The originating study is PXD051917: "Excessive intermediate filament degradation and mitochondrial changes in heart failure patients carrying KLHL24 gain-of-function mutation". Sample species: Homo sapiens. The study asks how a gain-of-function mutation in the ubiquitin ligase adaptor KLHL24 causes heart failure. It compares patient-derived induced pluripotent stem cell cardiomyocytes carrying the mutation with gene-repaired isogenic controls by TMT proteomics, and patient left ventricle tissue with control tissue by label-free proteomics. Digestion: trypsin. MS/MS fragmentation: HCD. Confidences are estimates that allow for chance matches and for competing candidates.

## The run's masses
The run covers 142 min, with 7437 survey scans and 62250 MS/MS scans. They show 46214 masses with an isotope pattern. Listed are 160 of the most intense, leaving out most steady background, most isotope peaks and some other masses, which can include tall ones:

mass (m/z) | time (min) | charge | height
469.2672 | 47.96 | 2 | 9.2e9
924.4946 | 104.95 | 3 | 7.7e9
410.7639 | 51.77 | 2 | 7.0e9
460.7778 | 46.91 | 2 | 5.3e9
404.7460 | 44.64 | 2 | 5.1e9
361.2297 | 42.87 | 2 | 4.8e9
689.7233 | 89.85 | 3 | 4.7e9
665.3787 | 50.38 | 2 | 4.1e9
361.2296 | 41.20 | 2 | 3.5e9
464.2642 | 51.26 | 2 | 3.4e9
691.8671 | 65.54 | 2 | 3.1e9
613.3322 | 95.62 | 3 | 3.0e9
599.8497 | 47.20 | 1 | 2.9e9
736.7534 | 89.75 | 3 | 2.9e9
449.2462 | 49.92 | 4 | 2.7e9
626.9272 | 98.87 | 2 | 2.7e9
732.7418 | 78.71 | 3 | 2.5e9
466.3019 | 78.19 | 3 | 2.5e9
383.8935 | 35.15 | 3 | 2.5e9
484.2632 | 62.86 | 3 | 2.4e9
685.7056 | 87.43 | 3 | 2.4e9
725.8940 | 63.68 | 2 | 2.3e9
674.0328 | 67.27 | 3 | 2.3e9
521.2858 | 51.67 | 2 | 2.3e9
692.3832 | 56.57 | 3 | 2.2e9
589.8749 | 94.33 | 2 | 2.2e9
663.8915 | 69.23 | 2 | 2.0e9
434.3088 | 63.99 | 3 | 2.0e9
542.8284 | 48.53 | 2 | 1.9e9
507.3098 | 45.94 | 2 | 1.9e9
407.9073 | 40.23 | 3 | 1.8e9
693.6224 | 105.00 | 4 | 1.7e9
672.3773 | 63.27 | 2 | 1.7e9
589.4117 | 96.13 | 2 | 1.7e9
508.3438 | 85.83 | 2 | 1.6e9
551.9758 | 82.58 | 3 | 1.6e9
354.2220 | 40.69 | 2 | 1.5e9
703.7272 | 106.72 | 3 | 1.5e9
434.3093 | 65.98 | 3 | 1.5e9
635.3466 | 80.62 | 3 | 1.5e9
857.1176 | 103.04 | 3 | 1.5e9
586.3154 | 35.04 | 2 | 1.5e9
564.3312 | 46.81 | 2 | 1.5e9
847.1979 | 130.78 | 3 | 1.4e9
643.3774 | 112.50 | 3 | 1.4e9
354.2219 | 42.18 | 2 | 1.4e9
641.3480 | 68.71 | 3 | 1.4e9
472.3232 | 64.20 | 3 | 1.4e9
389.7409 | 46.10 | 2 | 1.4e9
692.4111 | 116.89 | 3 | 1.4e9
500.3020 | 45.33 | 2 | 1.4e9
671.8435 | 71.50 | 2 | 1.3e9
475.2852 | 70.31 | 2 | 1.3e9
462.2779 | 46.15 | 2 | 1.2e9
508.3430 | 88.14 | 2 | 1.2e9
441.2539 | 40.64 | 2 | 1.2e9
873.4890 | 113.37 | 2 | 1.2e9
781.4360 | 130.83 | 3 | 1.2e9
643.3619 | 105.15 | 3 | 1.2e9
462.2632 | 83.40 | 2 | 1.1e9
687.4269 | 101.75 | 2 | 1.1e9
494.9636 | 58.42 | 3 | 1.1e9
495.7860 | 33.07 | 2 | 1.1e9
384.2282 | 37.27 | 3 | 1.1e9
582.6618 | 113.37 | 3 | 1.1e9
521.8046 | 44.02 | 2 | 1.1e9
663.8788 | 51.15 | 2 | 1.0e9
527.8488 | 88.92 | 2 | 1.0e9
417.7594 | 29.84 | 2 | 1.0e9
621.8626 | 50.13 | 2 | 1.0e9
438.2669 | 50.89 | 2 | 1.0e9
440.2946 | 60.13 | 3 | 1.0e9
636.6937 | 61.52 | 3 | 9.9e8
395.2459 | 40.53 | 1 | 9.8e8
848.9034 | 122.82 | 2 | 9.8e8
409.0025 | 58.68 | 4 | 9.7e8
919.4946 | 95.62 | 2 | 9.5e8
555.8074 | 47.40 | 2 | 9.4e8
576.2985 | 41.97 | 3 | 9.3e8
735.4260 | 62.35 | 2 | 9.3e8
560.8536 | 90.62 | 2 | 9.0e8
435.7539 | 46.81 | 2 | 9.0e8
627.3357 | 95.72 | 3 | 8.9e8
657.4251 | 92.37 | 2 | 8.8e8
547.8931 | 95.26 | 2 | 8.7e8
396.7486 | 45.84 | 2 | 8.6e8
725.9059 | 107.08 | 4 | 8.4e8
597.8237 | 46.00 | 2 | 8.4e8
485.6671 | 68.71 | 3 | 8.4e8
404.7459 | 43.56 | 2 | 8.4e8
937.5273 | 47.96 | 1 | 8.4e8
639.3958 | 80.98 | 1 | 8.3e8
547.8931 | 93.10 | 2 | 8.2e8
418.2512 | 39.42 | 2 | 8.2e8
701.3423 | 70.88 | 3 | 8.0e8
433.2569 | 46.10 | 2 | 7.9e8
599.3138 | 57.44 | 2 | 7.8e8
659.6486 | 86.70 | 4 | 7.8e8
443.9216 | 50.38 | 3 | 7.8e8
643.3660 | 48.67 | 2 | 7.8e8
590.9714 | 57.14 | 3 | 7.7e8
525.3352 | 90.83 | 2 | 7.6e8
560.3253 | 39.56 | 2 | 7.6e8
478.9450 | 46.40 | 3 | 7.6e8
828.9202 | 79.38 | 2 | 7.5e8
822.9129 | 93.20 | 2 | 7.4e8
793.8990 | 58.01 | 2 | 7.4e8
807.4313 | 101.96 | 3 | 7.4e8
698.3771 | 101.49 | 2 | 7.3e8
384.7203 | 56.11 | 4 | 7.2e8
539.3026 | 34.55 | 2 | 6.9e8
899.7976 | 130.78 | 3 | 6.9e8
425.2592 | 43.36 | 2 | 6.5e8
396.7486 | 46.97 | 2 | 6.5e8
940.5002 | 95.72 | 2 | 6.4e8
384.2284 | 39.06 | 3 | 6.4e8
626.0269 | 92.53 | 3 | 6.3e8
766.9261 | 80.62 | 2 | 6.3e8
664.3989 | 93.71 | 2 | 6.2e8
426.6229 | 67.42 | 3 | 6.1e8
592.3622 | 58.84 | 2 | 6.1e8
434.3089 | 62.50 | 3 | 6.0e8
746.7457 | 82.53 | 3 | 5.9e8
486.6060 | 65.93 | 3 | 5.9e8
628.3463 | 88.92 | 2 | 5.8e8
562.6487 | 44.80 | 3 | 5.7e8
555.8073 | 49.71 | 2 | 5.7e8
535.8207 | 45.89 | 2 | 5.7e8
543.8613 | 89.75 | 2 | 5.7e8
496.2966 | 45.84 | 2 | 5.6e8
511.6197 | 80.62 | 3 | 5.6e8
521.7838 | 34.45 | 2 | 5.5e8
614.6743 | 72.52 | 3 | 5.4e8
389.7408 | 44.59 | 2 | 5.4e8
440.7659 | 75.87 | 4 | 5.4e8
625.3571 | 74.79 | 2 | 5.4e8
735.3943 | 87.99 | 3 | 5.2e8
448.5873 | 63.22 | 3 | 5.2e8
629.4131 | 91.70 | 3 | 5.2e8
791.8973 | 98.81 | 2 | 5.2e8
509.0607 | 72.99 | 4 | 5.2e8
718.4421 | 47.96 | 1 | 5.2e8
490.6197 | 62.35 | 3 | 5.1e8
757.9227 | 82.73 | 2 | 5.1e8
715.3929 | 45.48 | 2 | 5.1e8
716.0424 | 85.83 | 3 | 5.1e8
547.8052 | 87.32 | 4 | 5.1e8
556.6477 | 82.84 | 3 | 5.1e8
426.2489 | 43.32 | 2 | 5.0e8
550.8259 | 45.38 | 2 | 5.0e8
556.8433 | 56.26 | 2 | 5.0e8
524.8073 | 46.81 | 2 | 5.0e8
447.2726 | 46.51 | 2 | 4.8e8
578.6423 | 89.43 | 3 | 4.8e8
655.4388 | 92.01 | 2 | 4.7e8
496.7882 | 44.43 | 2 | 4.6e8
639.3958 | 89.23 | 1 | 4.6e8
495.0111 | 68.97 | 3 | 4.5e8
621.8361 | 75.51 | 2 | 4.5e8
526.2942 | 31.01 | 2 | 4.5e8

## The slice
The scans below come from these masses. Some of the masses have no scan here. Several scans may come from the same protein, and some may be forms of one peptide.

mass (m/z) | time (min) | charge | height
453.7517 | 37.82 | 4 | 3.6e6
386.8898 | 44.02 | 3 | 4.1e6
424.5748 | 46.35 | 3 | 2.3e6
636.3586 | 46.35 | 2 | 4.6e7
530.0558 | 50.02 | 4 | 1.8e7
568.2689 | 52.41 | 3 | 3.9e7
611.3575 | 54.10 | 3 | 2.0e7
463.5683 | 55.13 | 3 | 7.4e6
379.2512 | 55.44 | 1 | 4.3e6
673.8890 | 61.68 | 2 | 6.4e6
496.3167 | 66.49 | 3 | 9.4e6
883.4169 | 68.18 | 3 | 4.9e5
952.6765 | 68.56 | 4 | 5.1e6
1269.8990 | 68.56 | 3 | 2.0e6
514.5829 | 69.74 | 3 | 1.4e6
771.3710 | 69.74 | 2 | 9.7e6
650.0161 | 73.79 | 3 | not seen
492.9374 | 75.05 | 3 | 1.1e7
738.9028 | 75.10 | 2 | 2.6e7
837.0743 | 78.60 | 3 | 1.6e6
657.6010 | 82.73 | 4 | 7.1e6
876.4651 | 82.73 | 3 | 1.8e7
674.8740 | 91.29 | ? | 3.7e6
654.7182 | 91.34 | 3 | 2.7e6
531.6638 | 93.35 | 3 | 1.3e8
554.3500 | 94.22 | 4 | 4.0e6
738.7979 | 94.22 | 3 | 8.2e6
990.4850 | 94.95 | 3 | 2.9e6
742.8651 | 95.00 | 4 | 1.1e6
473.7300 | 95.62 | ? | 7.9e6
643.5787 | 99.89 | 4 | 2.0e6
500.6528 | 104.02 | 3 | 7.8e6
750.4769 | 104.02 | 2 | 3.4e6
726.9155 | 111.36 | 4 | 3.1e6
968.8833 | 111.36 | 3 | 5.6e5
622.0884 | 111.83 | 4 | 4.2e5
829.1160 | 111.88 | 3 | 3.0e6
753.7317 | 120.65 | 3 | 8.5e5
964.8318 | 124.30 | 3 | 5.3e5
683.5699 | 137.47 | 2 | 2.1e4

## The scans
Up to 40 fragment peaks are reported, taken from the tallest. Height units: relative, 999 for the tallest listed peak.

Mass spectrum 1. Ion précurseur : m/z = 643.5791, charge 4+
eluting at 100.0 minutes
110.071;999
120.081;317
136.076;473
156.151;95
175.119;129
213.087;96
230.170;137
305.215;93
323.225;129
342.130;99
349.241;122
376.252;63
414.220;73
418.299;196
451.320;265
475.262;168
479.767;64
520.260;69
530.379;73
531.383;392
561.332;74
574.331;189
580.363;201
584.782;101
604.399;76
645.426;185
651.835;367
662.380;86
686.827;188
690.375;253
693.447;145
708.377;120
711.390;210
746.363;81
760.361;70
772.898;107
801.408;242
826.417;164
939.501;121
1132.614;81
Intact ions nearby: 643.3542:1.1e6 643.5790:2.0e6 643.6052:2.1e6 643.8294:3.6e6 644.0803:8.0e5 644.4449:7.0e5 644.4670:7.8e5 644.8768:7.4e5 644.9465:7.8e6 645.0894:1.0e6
Peak annotations: 175.119 y1 | 475.262 y4 | 574.331 y5 | 711.390 y6 | 826.417 y7 | 939.501 y8 | 376.252 b1 | 561.332 b3 | 690.375 b4 | 414.220 b5++ | 520.260 b7++ | 584.782 b8++ | 686.827 b10++ | 760.361 b11++ | 662.380 a4 | 213.087 PD internal | 342.130 PDE internal | 110.071 immonium H | 120.081 immonium F | 305.215 cleaved tag
First choice: [+304.2071]-AQGEHPDEFGFLLDHVQTAR
Match probability: 99%
Protein: Plexin-A3 (PLXNA3, P51805)

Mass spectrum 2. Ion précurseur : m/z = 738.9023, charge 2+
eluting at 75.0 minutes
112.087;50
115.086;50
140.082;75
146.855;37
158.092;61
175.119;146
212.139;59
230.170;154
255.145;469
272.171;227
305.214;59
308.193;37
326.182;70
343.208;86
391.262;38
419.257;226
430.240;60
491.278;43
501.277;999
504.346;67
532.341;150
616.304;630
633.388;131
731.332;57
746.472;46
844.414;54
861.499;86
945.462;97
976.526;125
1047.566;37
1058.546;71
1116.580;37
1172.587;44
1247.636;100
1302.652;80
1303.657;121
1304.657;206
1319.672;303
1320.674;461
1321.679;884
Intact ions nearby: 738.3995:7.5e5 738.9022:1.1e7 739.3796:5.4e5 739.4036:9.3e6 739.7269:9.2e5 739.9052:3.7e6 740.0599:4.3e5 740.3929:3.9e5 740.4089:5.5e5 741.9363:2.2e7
Peak annotations: 175.119 y1 | 272.171 y2 | 343.208 y3 | 430.240 y4 | 501.277 y5 | 616.304 y6 | 731.332 y7 | 844.414 y8 | 945.462 y9 | 1058.546 y10 | 419.257 b1 | 532.341 b2 | 633.388 b3 | 746.472 b4 | 861.499 b5 | 976.526 b6 | 1047.566 b7 | 158.092 y1-NH3 | 255.145 y2-NH3 | 326.182 y3-NH3 | 1116.580 b8-H2O | 391.262 a1 | 504.346 a2 | 112.087 immonium R-NH3 | 305.214 cleaved tag
First choice: [+304.2071]-NITLDDASAPR
Match probability: 99%
Protein: Cold shock domain-containing protein E1 (CSDE1, O75534)

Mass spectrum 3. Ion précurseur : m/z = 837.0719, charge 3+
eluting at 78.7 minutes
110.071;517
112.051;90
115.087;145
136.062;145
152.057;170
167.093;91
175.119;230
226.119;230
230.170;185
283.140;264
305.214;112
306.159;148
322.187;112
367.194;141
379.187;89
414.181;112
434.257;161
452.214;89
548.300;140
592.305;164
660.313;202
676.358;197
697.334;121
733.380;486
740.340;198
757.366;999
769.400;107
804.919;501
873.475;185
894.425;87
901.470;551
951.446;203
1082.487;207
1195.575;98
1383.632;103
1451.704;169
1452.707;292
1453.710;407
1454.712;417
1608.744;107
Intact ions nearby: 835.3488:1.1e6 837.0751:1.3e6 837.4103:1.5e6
Peak annotations: 175.119 y1 | 306.159 y2 | 660.313 y5 | 757.366 y6 | 379.187 y6++ | 894.425 y7 | 951.446 y8 | 1082.487 y9 | 1195.575 y10 | 1383.632 y12 | 1608.744 y14 | 434.257 b1 | 548.300 b2 | 676.358 b3 | 733.380 b4 | 901.470 b6 | 740.340 y6-NH3 | 873.475 a6 | 226.119 PQ internal | 283.140 QGP internal | 414.181 PQGM internal | 452.214 PPQE internal | 110.071 immonium H | 305.214 cleaved tag
First choice: [+304.2071]-ENQGPAPQGMIMGHPPQEMR
Match probability: 99%
Protein: pre-mRNA 3' end processing protein WDR33 (WDR33, Q9C0J8)

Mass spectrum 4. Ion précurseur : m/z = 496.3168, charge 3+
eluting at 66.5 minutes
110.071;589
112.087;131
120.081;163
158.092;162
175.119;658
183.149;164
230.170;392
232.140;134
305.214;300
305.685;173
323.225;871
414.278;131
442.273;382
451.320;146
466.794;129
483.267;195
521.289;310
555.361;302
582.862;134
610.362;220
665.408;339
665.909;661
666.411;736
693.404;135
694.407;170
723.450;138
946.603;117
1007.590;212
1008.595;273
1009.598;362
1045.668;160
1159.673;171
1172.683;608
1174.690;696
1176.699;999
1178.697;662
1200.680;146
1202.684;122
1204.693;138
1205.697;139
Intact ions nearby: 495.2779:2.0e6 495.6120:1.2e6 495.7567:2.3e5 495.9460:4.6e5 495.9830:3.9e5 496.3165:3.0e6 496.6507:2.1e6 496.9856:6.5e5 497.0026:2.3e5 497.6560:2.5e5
Peak annotations: nothing assigned
First choice: not identified

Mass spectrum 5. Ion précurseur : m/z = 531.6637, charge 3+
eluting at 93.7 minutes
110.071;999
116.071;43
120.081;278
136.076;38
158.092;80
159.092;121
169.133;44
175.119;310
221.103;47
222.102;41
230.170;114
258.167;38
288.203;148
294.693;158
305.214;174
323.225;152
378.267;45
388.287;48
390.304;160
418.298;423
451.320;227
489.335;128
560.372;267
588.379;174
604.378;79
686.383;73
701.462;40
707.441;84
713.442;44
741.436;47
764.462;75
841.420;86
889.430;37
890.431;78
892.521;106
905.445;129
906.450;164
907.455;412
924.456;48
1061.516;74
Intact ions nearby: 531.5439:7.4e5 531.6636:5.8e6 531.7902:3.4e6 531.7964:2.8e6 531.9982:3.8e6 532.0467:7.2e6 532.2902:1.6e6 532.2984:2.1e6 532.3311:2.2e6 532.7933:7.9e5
Peak annotations: 451.320 y1 | 588.379 y2 | 294.693 y2++ | 701.462 y3 | 418.298 b1 | 489.335 b2 | 560.372 b3 | 707.441 b4 | 764.462 b5 | 892.521 b6 | 390.304 a1 | 110.071 immonium H | 120.081 immonium F | 305.214 cleaved tag
First choice: [+304.2071]-LAAFGQLHK[+304.2071]
Match probability: 99%
Protein: Interleukin enhancer-binding factor 3 (ILF3, Q12906)

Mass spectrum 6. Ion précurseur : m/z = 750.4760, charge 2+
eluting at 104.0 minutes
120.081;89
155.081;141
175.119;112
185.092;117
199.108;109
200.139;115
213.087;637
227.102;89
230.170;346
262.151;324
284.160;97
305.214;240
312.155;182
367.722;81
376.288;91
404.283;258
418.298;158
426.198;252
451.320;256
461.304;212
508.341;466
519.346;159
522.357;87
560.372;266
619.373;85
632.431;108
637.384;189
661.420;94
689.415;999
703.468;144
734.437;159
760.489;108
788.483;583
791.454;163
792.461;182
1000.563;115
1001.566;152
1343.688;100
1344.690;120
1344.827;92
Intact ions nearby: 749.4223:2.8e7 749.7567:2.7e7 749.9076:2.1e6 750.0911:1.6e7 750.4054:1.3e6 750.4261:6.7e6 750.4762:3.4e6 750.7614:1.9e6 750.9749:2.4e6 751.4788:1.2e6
Peak annotations: 451.320 y1 | 522.357 y2 | 418.298 b1 | 519.346 b2 | 632.431 b3 | 703.468 b4 | 120.081 immonium F | 305.214 cleaved tag
First choice: [+304.2071]-LTIAFQAK[+304.2071]
Match probability: 90%
Protein: Cold shock domain-containing protein E1 (CSDE1, O75534)

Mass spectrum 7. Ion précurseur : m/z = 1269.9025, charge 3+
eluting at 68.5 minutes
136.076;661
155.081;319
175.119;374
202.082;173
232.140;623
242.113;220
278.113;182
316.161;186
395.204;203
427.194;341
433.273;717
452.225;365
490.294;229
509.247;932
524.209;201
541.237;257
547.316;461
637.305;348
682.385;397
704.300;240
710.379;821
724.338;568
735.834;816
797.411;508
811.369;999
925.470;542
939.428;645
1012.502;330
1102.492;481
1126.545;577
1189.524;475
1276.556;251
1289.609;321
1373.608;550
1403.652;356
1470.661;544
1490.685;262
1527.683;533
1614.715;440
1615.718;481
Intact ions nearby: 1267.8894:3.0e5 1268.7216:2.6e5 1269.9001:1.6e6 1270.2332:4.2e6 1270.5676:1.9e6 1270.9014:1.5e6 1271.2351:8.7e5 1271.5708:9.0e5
Peak annotations: 175.119 y1 | 232.140 y2 | 395.204 y3 | 452.225 y4 | 509.247 y5 | 637.305 y6 | 724.338 y7 | 811.369 y8 | 939.428 y9 | 1102.492 y10 | 1189.524 y11 | 1276.556 y12 | 1373.608 y13 | 1470.661 y14 | 735.834 y14++ | 1527.683 y15 | 1614.715 y16 | 433.273 b1 | 490.294 b2 | 547.316 b3 | 710.379 b4 | 797.411 b5 | 925.470 b6 | 1012.502 b7 | 1126.545 b8 | 1289.609 b9 | 1403.652 b10 | 1490.685 b11 | 682.385 a4 | 155.081 PG internal | 202.082 SN internal | 242.113 SPG internal | 278.113 NY internal | 427.194 PGSGQ internal | 541.237 PGSGQN internal | 136.076 immonium Y | 1615.718 y16 isotope
First choice: [+304.2071]-QGGYSQSNYNSPGSGQNYSGPPSSYQSSQGGYGR
Match probability: 99%
Protein: Interleukin enhancer-binding factor 3 (ILF3, Q12906)

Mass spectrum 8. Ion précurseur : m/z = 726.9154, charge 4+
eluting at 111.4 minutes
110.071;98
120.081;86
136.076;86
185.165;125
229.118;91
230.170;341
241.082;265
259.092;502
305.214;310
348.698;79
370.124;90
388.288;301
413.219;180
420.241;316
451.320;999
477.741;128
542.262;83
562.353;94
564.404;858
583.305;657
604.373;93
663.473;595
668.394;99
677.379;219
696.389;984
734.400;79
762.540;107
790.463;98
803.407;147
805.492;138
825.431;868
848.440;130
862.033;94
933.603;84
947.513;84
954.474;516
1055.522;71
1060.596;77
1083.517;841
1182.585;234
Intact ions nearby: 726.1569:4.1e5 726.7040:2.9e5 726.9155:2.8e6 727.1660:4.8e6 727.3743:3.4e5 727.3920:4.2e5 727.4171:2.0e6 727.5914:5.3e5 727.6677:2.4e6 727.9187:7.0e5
Peak annotations: 451.320 y1 | 564.404 y2 | 663.473 y3 | 762.540 y4 | 933.603 y6 | 805.492 y9++ | 862.033 y10++ | 420.241 b1 | 583.305 b2 | 696.389 b3 | 825.431 b4 | 954.474 b5 | 1083.517 b6 | 1182.585 b7 | 668.394 a3 | 1055.522 a6 | 229.118 EV internal | 241.082 EE-H2O internal | 259.092 EE internal | 562.353 EK[+304.2071] internal | 604.373 K[+304.2071]GN internal | 677.379 DEK[+304.2071] internal | 734.400 DEK[+304.2071]G internal | 790.463 IDEK[+304.2071] internal | 136.076 immonium Y | 305.214 cleaved tag
First choice: [+304.2071]-DYIEEEVIDEK[+304.2071]GNVVLK[+304.2071]
Match probability: 99%
Protein: Rab3 GTPase-activating protein catalytic subunit (RAB3GAP1, Q15042)

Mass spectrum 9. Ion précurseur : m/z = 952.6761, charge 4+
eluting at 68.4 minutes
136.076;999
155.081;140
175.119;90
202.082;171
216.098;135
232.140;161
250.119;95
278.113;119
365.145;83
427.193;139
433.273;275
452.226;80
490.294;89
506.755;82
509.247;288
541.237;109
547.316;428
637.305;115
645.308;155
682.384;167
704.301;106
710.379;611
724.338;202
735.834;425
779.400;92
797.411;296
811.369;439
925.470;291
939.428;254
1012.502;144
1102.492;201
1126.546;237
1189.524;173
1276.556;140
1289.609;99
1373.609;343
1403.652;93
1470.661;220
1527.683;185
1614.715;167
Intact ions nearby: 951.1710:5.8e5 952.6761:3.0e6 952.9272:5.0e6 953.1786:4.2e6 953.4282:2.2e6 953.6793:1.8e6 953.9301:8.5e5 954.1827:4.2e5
Same neutral mass as scan 7, in a different charge state and at about the same time. Recurring here: scan 7's y10, y11, y12, y13, y14, y14++, y15 and y16.
Peak annotations: 175.119 y1 | 232.140 y2 | 452.226 y4 | 509.247 y5 | 637.305 y6 | 724.338 y7 | 811.369 y8 | 939.428 y9 | 1102.492 y10 | 1189.524 y11 | 1276.556 y12 | 1373.609 y13 | 1470.661 y14 | 735.834 y14++ | 1527.683 y15 | 1614.715 y16 | 433.273 b1 | 490.294 b2 | 547.316 b3 | 710.379 b4 | 797.411 b5 | 925.470 b6 | 1012.502 b7 | 1126.546 b8 | 1289.609 b9 | 1403.652 b10 | 779.400 b5-H2O | 682.384 a4 | 155.081 PG internal | 202.082 SN internal | 216.098 SQ internal | 250.119 NY-CO internal | 278.113 NY internal | 365.145 SNY internal | 427.193 PGSGQ internal | 541.237 PGSGQN internal | 136.076 immonium Y
First choice: [+304.2071]-QGGYSQSNYNSPGSGQNYSGPPSSYQSSQGGYGR
Match probability: 99%
Protein: Interleukin enhancer-binding factor 3 (ILF3, Q12906)

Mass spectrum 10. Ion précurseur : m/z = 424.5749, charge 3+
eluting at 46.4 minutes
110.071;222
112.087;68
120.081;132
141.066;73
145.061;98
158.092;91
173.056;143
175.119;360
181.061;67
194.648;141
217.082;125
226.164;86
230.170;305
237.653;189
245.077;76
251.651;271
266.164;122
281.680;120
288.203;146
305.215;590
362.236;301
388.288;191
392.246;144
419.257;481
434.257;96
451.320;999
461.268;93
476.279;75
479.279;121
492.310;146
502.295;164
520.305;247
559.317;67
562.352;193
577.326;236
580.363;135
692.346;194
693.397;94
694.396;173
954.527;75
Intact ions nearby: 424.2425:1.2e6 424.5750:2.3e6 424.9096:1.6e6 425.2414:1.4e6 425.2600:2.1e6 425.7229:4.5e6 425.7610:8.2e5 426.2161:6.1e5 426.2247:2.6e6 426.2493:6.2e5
Peak annotations: 451.320 y1 | 226.164 y1++ | 580.363 y2 | 362.236 b1 | 419.257 b2 | 520.305 b3 | 577.326 b4 | 562.352 y2-H2O | 281.680 y2-H2O++ | 502.295 b3-H2O | 559.317 b4-H2O | 492.310 a3 | 145.061 GD-CO internal | 173.056 GD internal | 217.082 DE-CO internal | 245.077 DE internal | 305.215 cleaved tag
First choice: [+304.2071]-GGTGDEK[+304.2071]
Match probability: 99%
Protein: Aminoacyl tRNA synthase complex-interacting multifunctional protein 1 (AIMP1, Q12904)

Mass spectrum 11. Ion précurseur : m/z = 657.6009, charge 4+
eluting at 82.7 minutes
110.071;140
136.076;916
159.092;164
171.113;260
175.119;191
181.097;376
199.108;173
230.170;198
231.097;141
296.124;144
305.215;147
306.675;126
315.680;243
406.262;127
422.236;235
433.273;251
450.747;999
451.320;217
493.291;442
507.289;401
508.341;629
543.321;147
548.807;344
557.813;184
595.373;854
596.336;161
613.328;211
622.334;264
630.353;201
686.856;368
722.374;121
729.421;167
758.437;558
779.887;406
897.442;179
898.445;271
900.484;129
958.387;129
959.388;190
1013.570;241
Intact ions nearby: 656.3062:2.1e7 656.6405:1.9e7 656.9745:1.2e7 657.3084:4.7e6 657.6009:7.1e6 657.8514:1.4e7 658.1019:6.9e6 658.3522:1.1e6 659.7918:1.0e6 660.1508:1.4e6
Peak annotations: 451.320 y1 | 508.341 y2 | 595.373 y3 | 758.437 y4 | 406.262 b1 | 543.321 b2 | 630.353 b3 | 315.680 b3++ | 729.421 b4 | 422.236 b5++ | 900.484 b6 | 450.747 b6++ | 1013.570 b7 | 507.289 b7++ | 557.813 b8++ | 622.334 b9++ | 686.856 b10++ | 722.374 b11++ | 779.887 b12++ | 306.675 b3-H2O++ | 548.807 b8-H2O++ | 613.328 b9-H2O++ | 171.113 GI internal | 181.097 PT-H2O internal | 199.108 PT internal | 231.097 TE internal | 110.071 immonium H | 136.076 immonium Y | 305.215 cleaved tag
First choice: [+304.2071]-THSVNGITEEADPTIYSGK[+304.2071]
Match probability: 99%
Protein: Cold shock domain-containing protein E1 (CSDE1, O75534)

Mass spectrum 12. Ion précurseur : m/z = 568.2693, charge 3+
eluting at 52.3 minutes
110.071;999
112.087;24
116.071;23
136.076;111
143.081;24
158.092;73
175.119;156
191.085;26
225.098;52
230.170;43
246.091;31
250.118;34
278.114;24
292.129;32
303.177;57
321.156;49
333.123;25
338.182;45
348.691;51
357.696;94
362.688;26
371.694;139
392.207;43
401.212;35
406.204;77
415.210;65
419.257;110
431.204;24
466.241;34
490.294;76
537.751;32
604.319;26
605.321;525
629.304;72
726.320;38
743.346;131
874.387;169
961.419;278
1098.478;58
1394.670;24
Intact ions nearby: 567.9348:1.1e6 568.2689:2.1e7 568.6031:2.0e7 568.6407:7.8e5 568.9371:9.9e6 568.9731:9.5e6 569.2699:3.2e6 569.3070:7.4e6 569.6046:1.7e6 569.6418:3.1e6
Peak annotations: 175.119 y1 | 338.182 y2 | 466.241 y3 | 629.304 y4 | 743.346 y5 | 874.387 y6 | 961.419 y7 | 1098.478 y8 | 419.257 b1 | 490.294 b2 | 605.321 b3 | 371.694 b4++ | 415.210 b5++ | 537.751 b7++ | 158.092 y1-NH3 | 321.156 y2-NH3 | 726.320 y5-NH3 | 362.688 b4-H2O++ | 406.204 b5-H2O++ | 225.098 HS internal | 246.091 MN internal | 250.118 NY-CO internal | 278.114 NY internal | 292.129 YQ internal | 333.123 SMN internal | 110.071 immonium H | 112.087 immonium R-NH3 | 136.076 immonium Y
First choice: [+304.2071]-NADHSMNYQYR
Match probability: 99%
Protein: Interleukin enhancer-binding factor 3 (ILF3, Q12906)

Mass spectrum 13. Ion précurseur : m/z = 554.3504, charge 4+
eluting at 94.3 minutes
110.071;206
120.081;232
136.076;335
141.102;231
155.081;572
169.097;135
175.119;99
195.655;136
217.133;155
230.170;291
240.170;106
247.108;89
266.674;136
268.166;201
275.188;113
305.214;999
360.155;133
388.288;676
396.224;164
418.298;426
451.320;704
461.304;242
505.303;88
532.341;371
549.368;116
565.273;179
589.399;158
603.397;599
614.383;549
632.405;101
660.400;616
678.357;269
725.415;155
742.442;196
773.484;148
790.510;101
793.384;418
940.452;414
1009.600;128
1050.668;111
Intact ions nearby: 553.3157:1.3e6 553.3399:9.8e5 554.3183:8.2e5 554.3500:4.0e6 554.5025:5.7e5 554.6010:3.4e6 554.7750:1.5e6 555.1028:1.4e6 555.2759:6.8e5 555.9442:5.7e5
Peak annotations: 451.320 y1 | 614.383 y2 | 742.442 y3 | 1009.600 y6 | 505.303 y6++ | 418.298 b1 | 532.341 b2 | 660.400 b3 | 773.484 b4 | 603.397 b5++ | 725.415 y3-NH3 | 632.405 a3 | 268.166 PGL internal | 396.224 PGLQ internal | 136.076 immonium Y | 305.214 cleaved tag
First choice: [+304.2071]-LNQLK[+304.2071]PGLQYK[+304.2071]
Match probability: 99%
Protein: Interleukin enhancer-binding factor 3 (ILF3, Q12906)

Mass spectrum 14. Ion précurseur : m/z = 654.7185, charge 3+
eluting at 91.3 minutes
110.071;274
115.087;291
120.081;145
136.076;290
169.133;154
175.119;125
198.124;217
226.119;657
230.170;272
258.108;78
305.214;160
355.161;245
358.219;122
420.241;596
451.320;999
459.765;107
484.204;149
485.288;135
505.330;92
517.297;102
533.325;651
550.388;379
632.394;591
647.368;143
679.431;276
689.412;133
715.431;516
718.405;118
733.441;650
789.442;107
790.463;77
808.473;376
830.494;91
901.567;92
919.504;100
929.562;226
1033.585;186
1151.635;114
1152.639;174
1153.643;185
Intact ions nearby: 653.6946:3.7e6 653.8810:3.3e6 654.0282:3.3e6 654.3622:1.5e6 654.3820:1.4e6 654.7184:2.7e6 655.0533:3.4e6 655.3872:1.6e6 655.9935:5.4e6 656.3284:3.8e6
Peak annotations: 451.320 y1 | 550.388 y2 | 679.431 y3 | 808.473 y4 | 1033.585 y6 | 517.297 y6++ | 420.241 b1 | 533.325 b2 | 632.394 b3 | 733.441 b4 | 830.494 b5 | 929.562 b6 | 790.463 y4-H2O | 919.504 y5-NH3 | 459.765 y5-H2O++ | 715.431 b4-H2O | 505.330 a2 | 901.567 a6 | 198.124 PQ-CO internal | 226.119 PQ internal | 258.108 QE internal | 355.161 PQE internal | 484.204 PQEE internal | 305.214 cleaved tag
First choice: [+304.2071]-DIVTPVPQEEVK[+304.2071]
Match probability: 99%
Protein: Calcium-dependent secretion activator 1 (CADPS, Q9ULU8)

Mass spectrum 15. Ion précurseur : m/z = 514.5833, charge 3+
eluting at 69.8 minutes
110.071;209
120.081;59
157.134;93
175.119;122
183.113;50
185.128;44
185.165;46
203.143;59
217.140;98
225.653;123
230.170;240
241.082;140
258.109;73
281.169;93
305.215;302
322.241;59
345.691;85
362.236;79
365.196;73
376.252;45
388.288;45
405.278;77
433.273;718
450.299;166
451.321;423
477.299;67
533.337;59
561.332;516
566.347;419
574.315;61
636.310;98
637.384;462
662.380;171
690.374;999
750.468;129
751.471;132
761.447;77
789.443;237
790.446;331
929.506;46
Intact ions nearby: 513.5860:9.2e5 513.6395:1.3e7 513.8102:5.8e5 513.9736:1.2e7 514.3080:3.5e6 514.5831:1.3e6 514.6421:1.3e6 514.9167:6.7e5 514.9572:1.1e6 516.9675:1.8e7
Peak annotations: 175.119 y1 | 636.310 y6 | 362.236 b1 | 574.315 b3 | 120.081 immonium F | 305.215 cleaved tag
First choice: [+304.2071]-GPDNSMGFGAER
Match probability: 90%
Protein: Cold shock domain-containing protein E1 (CSDE1, O75534)
Another precursor seems to contribute: [+304.2071]-QQEVIADK[+304.2071], charge 3, m/z 513.64; its peaks: 451.321 y1 | 561.332 b2 | 566.347 y2 | 637.384 y3 | 690.374 b3 | 750.468 y4 | 789.443 b4

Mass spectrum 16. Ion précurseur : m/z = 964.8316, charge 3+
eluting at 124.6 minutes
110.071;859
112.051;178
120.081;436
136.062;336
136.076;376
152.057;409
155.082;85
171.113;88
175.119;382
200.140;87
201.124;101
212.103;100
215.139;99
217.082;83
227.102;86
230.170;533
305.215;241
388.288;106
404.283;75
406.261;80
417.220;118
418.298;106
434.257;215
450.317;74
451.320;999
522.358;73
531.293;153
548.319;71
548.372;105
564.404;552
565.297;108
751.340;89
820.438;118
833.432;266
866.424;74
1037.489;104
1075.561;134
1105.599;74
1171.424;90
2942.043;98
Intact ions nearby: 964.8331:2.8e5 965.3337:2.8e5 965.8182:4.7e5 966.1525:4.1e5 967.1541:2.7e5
Peak annotations: 175.119 y1 | 417.220 y3 | 1105.599 y9 | 434.257 b1 | 833.432 b5 | 1075.561 b7 | 406.261 a1 | 120.081 immonium F | 305.215 cleaved tag
First choice: [+304.2071]-EVQDGIELQAGDEVEFSVILNQR
Match probability: 90%
Protein: Cold shock domain-containing protein E1 (CSDE1, O75534)

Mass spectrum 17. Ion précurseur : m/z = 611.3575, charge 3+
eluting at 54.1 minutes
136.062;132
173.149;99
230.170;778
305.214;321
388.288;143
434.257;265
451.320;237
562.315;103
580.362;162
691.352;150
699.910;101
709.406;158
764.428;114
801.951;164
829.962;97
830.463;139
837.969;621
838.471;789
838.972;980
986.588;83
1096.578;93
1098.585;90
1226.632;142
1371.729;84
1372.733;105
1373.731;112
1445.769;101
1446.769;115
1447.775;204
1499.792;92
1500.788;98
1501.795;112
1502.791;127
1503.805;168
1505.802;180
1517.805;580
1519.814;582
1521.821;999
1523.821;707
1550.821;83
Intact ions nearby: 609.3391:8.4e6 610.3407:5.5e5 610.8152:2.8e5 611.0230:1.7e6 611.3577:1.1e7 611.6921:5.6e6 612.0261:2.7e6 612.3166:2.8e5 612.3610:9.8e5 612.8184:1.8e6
Peak annotations: 451.320 y1 | 580.362 y2 | 709.406 y3 | 699.910 y6++ | 434.257 b1 | 562.315 b2 | 691.352 b3 | 305.214 cleaved tag
First choice: [+304.2071]-EQEK[+304.2071]EEK[+304.2071]
Match probability: 90%
Protein: Hepatoma-derived growth factor-related protein 2 (HDGFL2, Q7Z4V5)

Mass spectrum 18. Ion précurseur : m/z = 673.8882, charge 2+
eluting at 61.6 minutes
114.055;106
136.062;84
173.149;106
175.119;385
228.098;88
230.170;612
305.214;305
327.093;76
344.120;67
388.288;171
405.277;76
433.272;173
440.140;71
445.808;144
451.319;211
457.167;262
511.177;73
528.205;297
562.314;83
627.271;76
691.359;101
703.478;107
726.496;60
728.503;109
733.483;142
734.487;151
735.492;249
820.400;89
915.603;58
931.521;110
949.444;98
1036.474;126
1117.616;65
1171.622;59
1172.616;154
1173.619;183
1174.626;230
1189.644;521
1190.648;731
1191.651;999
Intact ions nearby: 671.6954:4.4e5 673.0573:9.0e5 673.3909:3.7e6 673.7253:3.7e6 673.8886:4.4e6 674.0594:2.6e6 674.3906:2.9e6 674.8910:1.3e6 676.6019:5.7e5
Peak annotations: 175.119 y1 | 445.808 y5++ | 114.055 b1 | 228.098 b2 | 457.167 b4 | 528.205 b5 | 627.271 b6 | 703.478 y3-NH3 | 440.140 b4-NH3 | 511.177 b5-NH3 | 344.120 NND internal | 305.214 cleaved tag
First choice: [+42.0106]-ANNDAVLK[+304.2071]R
Match probability: 99%
Protein: Aminoacyl tRNA synthase complex-interacting multifunctional protein 1 (AIMP1, Q12904)
Another precursor seems to contribute: [+304.2071]-QEEEESVK[+304.2071]K[+304.2071], charge 3, m/z 673.39; its peaks: 451.319 y1 | 562.314 b2 | 691.359 b3 | 820.400 b4 | 949.444 b5 | 1036.474 b6

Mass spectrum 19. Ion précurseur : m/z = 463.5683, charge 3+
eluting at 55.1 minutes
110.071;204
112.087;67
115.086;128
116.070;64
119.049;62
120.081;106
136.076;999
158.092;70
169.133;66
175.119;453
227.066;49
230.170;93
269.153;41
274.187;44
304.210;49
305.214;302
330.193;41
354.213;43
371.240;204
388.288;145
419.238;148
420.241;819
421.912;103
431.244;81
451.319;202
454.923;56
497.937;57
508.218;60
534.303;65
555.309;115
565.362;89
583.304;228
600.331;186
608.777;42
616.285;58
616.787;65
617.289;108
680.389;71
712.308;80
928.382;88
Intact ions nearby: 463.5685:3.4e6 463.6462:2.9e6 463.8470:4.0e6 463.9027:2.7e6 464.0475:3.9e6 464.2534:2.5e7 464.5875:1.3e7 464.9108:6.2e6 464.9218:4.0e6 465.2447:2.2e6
Peak annotations: 175.119 y1 | 508.218 y4 | 712.308 y6 | 928.382 y8 | 158.092 y1-NH3 | 330.193 b3-H2O++ | 112.087 immonium R-NH3 | 120.081 immonium F | 305.214 cleaved tag
First choice: [+304.2071]-RSEGFSMDR
Match probability: 99%
Protein: Hepatoma-derived growth factor-related protein 2 (HDGFL2, Q7Z4V5)

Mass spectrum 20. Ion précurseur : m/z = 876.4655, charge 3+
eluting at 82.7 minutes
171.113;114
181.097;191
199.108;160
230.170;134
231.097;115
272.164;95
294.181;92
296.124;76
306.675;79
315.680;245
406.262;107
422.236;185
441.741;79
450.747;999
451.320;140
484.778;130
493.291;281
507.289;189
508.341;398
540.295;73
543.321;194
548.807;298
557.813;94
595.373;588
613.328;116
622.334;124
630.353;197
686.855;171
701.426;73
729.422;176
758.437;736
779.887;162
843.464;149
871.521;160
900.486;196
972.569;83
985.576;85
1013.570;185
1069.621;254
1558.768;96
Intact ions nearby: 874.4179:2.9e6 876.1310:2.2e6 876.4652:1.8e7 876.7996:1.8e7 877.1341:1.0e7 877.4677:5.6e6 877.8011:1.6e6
The same neutral mass as scan 11, at another charge and at about the same time. Recurring here: scan 11's b8++, b9++, b10++, b12++, y1, y2, y3 and y4.
Peak annotations: 451.320 y1 | 508.341 y2 | 595.373 y3 | 758.437 y4 | 871.521 y5 | 972.569 y6 | 1069.621 y7 | 406.262 b1 | 543.321 b2 | 272.164 b2++ | 630.353 b3 | 315.680 b3++ | 729.422 b4 | 843.464 b5 | 422.236 b5++ | 900.486 b6 | 450.747 b6++ | 1013.570 b7 | 507.289 b7++ | 557.813 b8++ | 622.334 b9++ | 686.855 b10++ | 1558.768 b12 | 779.887 b12++ | 306.675 b3-H2O++ | 441.741 b6-H2O++ | 548.807 b8-H2O++ | 613.328 b9-H2O++ | 701.426 a4 | 985.576 a7 | 171.113 GI internal | 181.097 PT-H2O internal | 199.108 PT internal | 231.097 TE internal
First choice: [+304.2071]-THSVNGITEEADPTIYSGK[+304.2071]
Match probability: 99%
Protein: Cold shock domain-containing protein E1 (CSDE1, O75534)

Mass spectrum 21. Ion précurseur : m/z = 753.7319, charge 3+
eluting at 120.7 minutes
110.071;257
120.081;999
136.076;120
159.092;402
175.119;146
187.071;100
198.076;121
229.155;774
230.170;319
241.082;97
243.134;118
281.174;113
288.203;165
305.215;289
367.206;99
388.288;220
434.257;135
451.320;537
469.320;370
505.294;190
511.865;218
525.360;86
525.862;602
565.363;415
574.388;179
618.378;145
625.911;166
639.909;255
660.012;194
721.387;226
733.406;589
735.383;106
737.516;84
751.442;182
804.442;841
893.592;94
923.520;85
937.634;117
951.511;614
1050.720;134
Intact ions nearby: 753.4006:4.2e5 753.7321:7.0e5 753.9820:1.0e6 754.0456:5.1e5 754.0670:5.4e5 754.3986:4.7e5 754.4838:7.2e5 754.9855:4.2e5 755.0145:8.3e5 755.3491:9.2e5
Peak annotations: 451.320 y1 | 565.363 y2 | 751.442 y3 | 434.257 b1 | 505.294 b2 | 618.378 b3 | 733.406 b4 | 804.442 b5 | 951.511 b6 | 923.520 a6 | 187.071 DA internal | 243.134 IE internal | 120.081 immonium F | 159.092 immonium W | 305.215 cleaved tag
First choice: [+304.2071]-EAIDAFIEGEEWNK[+304.2071]
Match probability: 99%
Protein: Intraflagellar transport protein 172 homolog (IFT172, Q9UG01)

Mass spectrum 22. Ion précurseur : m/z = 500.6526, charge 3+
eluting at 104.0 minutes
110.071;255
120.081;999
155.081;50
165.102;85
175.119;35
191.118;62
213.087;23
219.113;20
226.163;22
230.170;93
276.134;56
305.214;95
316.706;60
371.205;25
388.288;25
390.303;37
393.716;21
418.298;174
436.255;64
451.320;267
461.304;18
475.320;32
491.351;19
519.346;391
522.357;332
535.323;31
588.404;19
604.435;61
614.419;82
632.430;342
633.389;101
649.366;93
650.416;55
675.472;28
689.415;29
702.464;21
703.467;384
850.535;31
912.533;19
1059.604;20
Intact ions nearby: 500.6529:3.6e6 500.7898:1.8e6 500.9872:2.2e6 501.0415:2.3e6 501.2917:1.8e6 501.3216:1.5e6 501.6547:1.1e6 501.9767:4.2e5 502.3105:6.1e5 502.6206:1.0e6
Same neutral mass as scan 6, in a different charge state and at about the same time. The peaks in common include that scan's b1, b2, b3, b4, y1 and y2.
Peak annotations: 451.320 y1 | 226.163 y1++ | 522.357 y2 | 650.416 y3 | 418.298 b1 | 519.346 b2 | 632.430 b3 | 703.467 b4 | 850.535 b5 | 633.389 y3-NH3 | 614.419 b3-H2O | 390.303 a1 | 491.351 a2 | 604.435 a3 | 675.472 a4 | 191.118 AF-CO internal | 219.113 AF internal | 276.134 FQ internal | 120.081 immonium F | 305.214 cleaved tag
First choice: [+304.2071]-LTIAFQAK[+304.2071]
Match probability: 99%
Protein: Cold shock domain-containing protein E1 (CSDE1, O75534)

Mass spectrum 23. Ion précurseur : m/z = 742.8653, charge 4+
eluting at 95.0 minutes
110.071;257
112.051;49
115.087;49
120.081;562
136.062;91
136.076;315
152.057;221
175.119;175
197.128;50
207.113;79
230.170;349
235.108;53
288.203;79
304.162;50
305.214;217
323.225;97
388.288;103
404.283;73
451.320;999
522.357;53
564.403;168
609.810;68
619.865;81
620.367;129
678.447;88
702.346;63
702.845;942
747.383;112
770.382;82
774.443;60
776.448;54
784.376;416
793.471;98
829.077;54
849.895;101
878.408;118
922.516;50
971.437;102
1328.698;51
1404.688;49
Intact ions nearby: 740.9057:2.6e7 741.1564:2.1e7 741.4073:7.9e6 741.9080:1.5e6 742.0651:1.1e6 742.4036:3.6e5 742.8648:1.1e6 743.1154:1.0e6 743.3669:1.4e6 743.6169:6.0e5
Peak annotations: 451.320 y1 | 564.403 y2 | 678.447 y3 | 793.471 y4 | 609.810 b7++ | 1404.688 b9 | 702.845 b9++ | 784.376 b10++ | 849.895 b11++ | 878.408 b12++ | 971.437 b14++ | 207.113 SF-CO internal | 235.108 SF internal | 120.081 immonium F | 136.076 immonium Y | 305.214 cleaved tag
First choice: [+304.2071]-ERWEQGQADYMGADSFDNIK[+304.2071]
Match probability: 99%
Protein: Glycogenin-1 (GYG1, P46976)

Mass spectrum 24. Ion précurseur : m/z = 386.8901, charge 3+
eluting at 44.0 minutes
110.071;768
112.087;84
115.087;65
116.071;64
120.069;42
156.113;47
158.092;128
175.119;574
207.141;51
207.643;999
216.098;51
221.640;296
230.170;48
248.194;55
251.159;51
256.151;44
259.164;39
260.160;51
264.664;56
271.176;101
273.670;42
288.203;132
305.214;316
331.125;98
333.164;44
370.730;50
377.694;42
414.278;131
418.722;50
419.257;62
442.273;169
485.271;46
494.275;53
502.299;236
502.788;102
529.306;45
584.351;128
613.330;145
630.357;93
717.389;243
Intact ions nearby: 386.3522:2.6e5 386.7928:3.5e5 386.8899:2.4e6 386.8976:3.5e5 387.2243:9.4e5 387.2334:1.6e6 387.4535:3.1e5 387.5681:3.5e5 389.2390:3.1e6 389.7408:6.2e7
Peak annotations: 175.119 y1 | 288.203 y2 | 502.299 y4 | 630.357 y5 | 717.389 y6 | 442.273 b1 | 221.640 b1++ | 529.306 b2 | 158.092 y1-NH3 | 271.176 y2-NH3 | 485.271 y4-NH3 | 613.330 y5-NH3 | 256.151 b2-H2O++ | 377.694 b4-H2O++ | 414.278 a1 | 216.098 SQ internal | 331.125 SQD internal | 110.071 immonium H | 112.087 immonium R-NH3 | 305.214 cleaved tag
First choice: [+304.2071]-HSQDVLR
Match probability: 99%
Protein: Calcium-dependent secretion activator 1 (CADPS, Q9ULU8)

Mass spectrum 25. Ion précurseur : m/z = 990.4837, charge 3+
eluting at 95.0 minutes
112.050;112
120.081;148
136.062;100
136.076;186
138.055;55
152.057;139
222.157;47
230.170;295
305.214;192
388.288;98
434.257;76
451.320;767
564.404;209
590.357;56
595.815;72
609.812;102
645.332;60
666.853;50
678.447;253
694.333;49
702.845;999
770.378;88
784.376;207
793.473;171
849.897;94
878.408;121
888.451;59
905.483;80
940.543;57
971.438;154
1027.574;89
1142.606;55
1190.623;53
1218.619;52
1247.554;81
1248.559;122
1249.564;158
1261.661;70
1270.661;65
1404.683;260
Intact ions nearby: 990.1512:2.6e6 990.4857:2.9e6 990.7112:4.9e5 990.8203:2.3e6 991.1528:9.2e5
Peak annotations: 451.320 y1 | 564.404 y2 | 678.447 y3 | 793.473 y4 | 940.543 y5 | 1027.574 y6 | 1142.606 y7 | 1270.661 y9 | 434.257 b1 | 590.357 b2 | 905.483 b4 | 1218.619 b7 | 609.812 b7++ | 645.332 b8++ | 1404.683 b9 | 702.845 b9++ | 784.376 b10++ | 849.897 b11++ | 878.408 b12++ | 971.438 b14++ | 888.451 b4-NH3 | 694.333 b9-NH3++ | 1190.623 a7 | 120.081 immonium F | 136.076 immonium Y | 305.214 cleaved tag
First choice: [+304.2071]-ERWEQGQADYMGADSFDNIK[+304.2071] picked at isotope +1
Match probability: 99%
Protein: Glycogenin-1 (GYG1, P46976)

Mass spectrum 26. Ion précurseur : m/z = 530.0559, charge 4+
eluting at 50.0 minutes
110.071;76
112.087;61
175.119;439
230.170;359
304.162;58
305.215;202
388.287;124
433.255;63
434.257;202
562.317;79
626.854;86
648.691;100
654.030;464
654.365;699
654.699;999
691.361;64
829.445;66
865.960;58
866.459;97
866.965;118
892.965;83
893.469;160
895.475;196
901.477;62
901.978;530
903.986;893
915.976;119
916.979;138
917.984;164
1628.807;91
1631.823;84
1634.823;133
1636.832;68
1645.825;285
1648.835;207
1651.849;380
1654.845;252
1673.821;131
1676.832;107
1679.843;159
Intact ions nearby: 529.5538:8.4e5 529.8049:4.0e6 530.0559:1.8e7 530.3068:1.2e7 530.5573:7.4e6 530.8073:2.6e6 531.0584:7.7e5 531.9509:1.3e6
Relative to scan 17, this peptide measures about 285.14 Da heavier. Recurring here: that scan's b1, b2 and b3.
Peak annotations: 175.119 y1 | 304.162 y2 | 433.255 y4++ | 434.257 b1 | 562.317 b2 | 691.361 b3 | 626.854 b5++ | 112.087 immonium R-NH3 | 305.215 cleaved tag
First choice: [+304.2071]-EQEK[+304.2071]EEK[+304.2071]ER
Match probability: 90%
Protein: Hepatoma-derived growth factor-related protein 2 (HDGFL2, Q7Z4V5)

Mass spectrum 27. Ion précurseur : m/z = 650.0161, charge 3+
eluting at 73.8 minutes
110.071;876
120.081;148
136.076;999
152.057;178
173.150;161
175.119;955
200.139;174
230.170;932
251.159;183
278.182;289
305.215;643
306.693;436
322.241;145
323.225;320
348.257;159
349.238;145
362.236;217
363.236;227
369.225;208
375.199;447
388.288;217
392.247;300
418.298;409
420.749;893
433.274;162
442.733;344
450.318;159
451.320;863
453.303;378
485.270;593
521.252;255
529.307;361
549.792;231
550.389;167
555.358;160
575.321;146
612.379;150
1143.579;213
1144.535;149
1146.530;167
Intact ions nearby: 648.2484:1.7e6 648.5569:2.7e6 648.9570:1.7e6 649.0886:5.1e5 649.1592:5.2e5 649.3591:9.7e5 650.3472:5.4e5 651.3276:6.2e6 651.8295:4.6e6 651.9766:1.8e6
Peak annotations: 451.320 y1 | 550.389 y2 | 392.247 b1 | 529.307 b2 | 375.199 b4++ | 521.252 b6++ | 110.071 immonium H | 136.076 immonium Y | 305.215 cleaved tag
First choice: [+304.2071]-SHYGYEVEEVK[+304.2071]
Match probability: 99%
Protein: Intraflagellar transport protein 172 homolog (IFT172, Q9UG01)

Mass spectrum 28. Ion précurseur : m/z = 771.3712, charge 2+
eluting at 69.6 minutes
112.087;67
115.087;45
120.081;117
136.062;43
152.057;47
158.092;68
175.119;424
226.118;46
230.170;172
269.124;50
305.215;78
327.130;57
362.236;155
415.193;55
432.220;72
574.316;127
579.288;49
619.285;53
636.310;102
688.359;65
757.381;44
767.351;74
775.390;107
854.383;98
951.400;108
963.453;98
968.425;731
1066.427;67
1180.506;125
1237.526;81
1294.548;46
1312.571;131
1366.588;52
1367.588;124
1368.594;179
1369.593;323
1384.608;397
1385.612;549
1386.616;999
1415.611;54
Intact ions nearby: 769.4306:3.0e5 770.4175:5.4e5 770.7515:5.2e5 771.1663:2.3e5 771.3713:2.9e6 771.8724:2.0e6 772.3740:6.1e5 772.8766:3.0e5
The same neutral mass as scan 15, at another charge and at about the same time. Recurring here: scan 15's b1, b3, y1 and y6.
Peak annotations: 175.119 y1 | 432.220 y4 | 579.288 y5 | 636.310 y6 | 767.351 y7 | 854.383 y8 | 968.425 y9 | 1180.506 y11 | 362.236 b1 | 574.316 b3 | 688.359 b4 | 775.390 b5 | 963.453 b7 | 158.092 y1-NH3 | 415.193 y4-NH3 | 619.285 y6-NH3 | 951.400 y9-NH3 | 1066.427 y10-NH3 | 757.381 b5-H2O | 327.130 PDN internal | 112.087 immonium R-NH3 | 120.081 immonium F | 305.215 cleaved tag
First choice: [+304.2071]-GPDNSMGFGAER
Match probability: 99%
Protein: Cold shock domain-containing protein E1 (CSDE1, O75534)

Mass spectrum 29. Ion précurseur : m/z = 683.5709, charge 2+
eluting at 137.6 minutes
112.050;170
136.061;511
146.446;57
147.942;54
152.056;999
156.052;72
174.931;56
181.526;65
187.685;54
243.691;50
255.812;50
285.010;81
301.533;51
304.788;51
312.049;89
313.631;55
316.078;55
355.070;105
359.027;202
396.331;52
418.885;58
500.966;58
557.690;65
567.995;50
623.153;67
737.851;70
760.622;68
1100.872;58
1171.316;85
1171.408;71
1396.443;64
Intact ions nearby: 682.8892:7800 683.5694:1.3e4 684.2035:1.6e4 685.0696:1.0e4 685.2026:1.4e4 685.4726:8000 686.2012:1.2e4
Peak annotations: nothing assigned
First choice: not identified

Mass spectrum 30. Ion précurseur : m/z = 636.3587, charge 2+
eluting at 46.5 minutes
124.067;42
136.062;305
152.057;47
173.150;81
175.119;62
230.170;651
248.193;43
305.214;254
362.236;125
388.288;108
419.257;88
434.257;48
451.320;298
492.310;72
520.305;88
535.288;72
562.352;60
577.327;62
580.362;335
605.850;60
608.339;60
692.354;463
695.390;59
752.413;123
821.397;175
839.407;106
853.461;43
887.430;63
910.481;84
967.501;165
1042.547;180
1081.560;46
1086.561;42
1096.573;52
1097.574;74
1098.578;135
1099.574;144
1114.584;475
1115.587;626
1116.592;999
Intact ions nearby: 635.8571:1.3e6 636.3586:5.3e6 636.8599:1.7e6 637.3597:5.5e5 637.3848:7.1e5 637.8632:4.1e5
Same neutral mass as scan 10, at another charge and at about the same time. Recurring here: that scan's b1, b2, b3, b4, y1 and y2.
Peak annotations: 451.320 y1 | 580.362 y2 | 695.390 y3 | 752.413 y4 | 853.461 y5 | 910.481 y6 | 362.236 b1 | 419.257 b2 | 520.305 b3 | 577.327 b4 | 692.354 b5 | 821.397 b6 | 562.352 y2-H2O | 492.310 a3 | 305.214 cleaved tag
First choice: [+304.2071]-GGTGDEK[+304.2071]
Match probability: 99%
Protein: Aminoacyl tRNA synthase complex-interacting multifunctional protein 1 (AIMP1, Q12904)

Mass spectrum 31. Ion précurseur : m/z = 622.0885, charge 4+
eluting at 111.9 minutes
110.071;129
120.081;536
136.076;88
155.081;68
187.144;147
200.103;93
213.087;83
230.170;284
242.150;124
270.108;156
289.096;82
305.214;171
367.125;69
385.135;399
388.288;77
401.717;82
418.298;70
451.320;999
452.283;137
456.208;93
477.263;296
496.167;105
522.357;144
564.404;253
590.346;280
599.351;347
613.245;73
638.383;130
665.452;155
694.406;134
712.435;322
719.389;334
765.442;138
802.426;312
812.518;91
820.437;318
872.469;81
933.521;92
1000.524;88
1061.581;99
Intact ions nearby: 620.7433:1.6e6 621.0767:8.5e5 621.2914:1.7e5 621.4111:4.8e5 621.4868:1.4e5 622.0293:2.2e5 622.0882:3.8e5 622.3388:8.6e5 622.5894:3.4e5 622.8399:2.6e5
Peak annotations: 451.320 y1 | 564.404 y2 | 665.452 y3 | 812.518 y4 | 477.263 b2 | 590.346 b3 | 719.389 b4 | 820.437 b5 | 933.521 b6 | 1061.581 b7 | 802.426 b5-H2O | 155.081 PG internal | 242.150 LQ internal | 270.108 PGD internal | 385.135 PGDD internal | 613.245 PGDDVE internal | 120.081 immonium F | 305.214 cleaved tag
First choice: [+304.2071]-GDLETLQPGDDVEFTIK[+304.2071]
Match probability: 99%
Protein: Cold shock domain-containing protein E1 (CSDE1, O75534)

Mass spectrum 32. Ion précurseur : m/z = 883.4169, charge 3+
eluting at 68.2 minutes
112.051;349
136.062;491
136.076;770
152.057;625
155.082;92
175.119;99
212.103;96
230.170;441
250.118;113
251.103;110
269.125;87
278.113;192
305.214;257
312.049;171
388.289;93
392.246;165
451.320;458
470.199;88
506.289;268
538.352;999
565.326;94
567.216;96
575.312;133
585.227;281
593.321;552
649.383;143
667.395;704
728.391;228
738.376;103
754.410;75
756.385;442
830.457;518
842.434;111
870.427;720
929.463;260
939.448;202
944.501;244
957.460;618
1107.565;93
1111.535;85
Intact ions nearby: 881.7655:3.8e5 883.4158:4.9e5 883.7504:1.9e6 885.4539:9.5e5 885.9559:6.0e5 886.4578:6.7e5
Peak annotations: 451.320 y1 | 538.352 y2 | 667.395 y3 | 830.457 y4 | 944.501 y5 | 1107.565 y6 | 392.246 b1 | 506.289 b2 | 593.321 b3 | 756.385 b4 | 870.427 b5 | 957.460 b6 | 1111.535 b8 | 649.383 y3-H2O | 575.312 b3-H2O | 738.376 b4-H2O | 939.448 b6-H2O | 565.326 a3 | 728.391 a4 | 842.434 a5 | 929.463 a6 | 155.082 PG internal | 212.103 PGG internal | 250.118 YN-CO internal | 251.103 SY internal | 269.125 PGGG internal | 278.113 YN internal | 136.076 immonium Y | 305.214 cleaved tag
First choice: [+304.2071]-SNSYNSPGGGGGSDYNYESK[+304.2071]
Match probability: 99%
Protein: Interleukin enhancer-binding factor 3 (ILF3, Q12906)

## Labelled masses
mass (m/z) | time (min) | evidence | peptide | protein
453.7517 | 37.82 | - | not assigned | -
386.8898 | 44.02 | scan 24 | [+304.2071]-HSQDVLR | CADPS
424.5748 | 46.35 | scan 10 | [+304.2071]-GGTGDEK[+304.2071] | AIMP1
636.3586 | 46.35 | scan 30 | [+304.2071]-GGTGDEK[+304.2071] | AIMP1
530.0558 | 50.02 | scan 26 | [+304.2071]-EQEK[+304.2071]EEK[+304.2071]ER | HDGFL2
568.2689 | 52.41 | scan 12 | [+304.2071]-NADHSMNYQYR | ILF3
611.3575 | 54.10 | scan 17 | [+304.2071]-EQEK[+304.2071]EEK[+304.2071] | HDGFL2
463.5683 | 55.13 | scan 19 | [+304.2071]-RSEGFSMDR | HDGFL2
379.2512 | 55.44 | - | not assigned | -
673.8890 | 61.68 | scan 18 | [+42.0106]-ANNDAVLK[+304.2071]R | AIMP1
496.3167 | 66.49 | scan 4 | not assigned | -
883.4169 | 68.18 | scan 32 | [+304.2071]-SNSYNSPGGGGGSDYNYESK[+304.2071] | ILF3
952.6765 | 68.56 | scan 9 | [+304.2071]-QGGYSQSNYNSPGSGQNYSGPPSSYQSSQGGYGR | ILF3
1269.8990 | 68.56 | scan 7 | [+304.2071]-QGGYSQSNYNSPGSGQNYSGPPSSYQSSQGGYGR | ILF3
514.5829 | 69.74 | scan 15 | [+304.2071]-GPDNSMGFGAER | CSDE1
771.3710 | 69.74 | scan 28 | [+304.2071]-GPDNSMGFGAER | CSDE1
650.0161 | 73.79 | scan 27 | [+304.2071]-SHYGYEVEEVK[+304.2071] | IFT172
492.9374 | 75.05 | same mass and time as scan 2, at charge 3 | [+304.2071]-NITLDDASAPR | CSDE1
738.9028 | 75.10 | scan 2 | [+304.2071]-NITLDDASAPR | CSDE1
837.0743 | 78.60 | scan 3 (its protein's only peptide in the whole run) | [+304.2071]-ENQGPAPQGMIMGHPPQEMR | WDR33 (rests on one peptide)
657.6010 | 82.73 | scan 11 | [+304.2071]-THSVNGITEEADPTIYSGK[+304.2071] | CSDE1
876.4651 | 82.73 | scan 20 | [+304.2071]-THSVNGITEEADPTIYSGK[+304.2071] | CSDE1
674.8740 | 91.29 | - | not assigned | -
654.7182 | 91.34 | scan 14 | [+304.2071]-DIVTPVPQEEVK[+304.2071] | CADPS
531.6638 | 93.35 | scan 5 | [+304.2071]-LAAFGQLHK[+304.2071] | ILF3
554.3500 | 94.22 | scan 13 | [+304.2071]-LNQLK[+304.2071]PGLQYK[+304.2071] | ILF3
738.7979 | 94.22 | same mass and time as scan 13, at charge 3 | [+304.2071]-LNQLK[+304.2071]PGLQYK[+304.2071] | ILF3
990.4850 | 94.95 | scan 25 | [+304.2071]-ERWEQGQADYMGADSFDNIK[+304.2071] picked at isotope +1 | GYG1
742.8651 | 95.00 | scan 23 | [+304.2071]-ERWEQGQADYMGADSFDNIK[+304.2071] | GYG1
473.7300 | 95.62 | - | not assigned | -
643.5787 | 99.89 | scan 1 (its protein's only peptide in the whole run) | [+304.2071]-AQGEHPDEFGFLLDHVQTAR | PLXNA3 (rests on one peptide)
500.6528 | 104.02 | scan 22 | [+304.2071]-LTIAFQAK[+304.2071] | CSDE1
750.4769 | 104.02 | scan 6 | [+304.2071]-LTIAFQAK[+304.2071] | CSDE1
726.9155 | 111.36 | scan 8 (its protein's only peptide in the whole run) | [+304.2071]-DYIEEEVIDEK[+304.2071]GNVVLK[+304.2071] | RAB3GAP1 (rests on one peptide)
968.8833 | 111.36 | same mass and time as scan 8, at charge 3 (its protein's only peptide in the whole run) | [+304.2071]-DYIEEEVIDEK[+304.2071]GNVVLK[+304.2071] | RAB3GAP1 (rests on one peptide)
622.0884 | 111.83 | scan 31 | [+304.2071]-GDLETLQPGDDVEFTIK[+304.2071] | CSDE1
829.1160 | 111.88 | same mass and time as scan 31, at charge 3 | [+304.2071]-GDLETLQPGDDVEFTIK[+304.2071] | CSDE1
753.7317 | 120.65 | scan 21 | [+304.2071]-EAIDAFIEGEEWNK[+304.2071] | IFT172
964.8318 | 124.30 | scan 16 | [+304.2071]-EVQDGIELQAGDEVEFSVILNQR | CSDE1
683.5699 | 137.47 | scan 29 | not assigned | -

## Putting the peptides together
- Scans 2, 6, 11, 15, 16, 20, 22, 28 and 31: 6 peptides of Cold shock domain-containing protein E1 (CSDE1, O75534). These scans cover residues 218-234, 468-475, 582-600, 704-726, 759-769 and 778-789 of its 798 residues.
- Scans 5, 7, 9, 12, 13 and 32: 5 peptides of Interleukin enhancer-binding factor 3 (ILF3, Q12906). These scans cover residues 324-332, 409-419, 787-806 and 850-894 of its 894 residues.
- Scans 10, 18 and 30: 2 peptides of Aminoacyl tRNA synthase complex-interacting multifunctional protein 1 (AIMP1, Q12904). These scans cover residues 2-10 and 115-121 of its 312 residues.
- Scans 14 and 24: 2 peptides of Calcium-dependent secretion activator 1 (CADPS, Q9ULU8). These scans cover residues 824-835 and 1239-1245 of its 1353 residues.
- Scans 17, 19 and 26: 3 peptides of Hepatoma-derived growth factor-related protein 2 (HDGFL2, Q7Z4V5). These scans cover residues 344-352 and 453-461 of its 671 residues.
- Scans 21 and 27: 2 peptides of Intraflagellar transport protein 172 homolog (IFT172, Q9UG01). These scans cover residues 351-361 and 1363-1376 of its 1749 residues.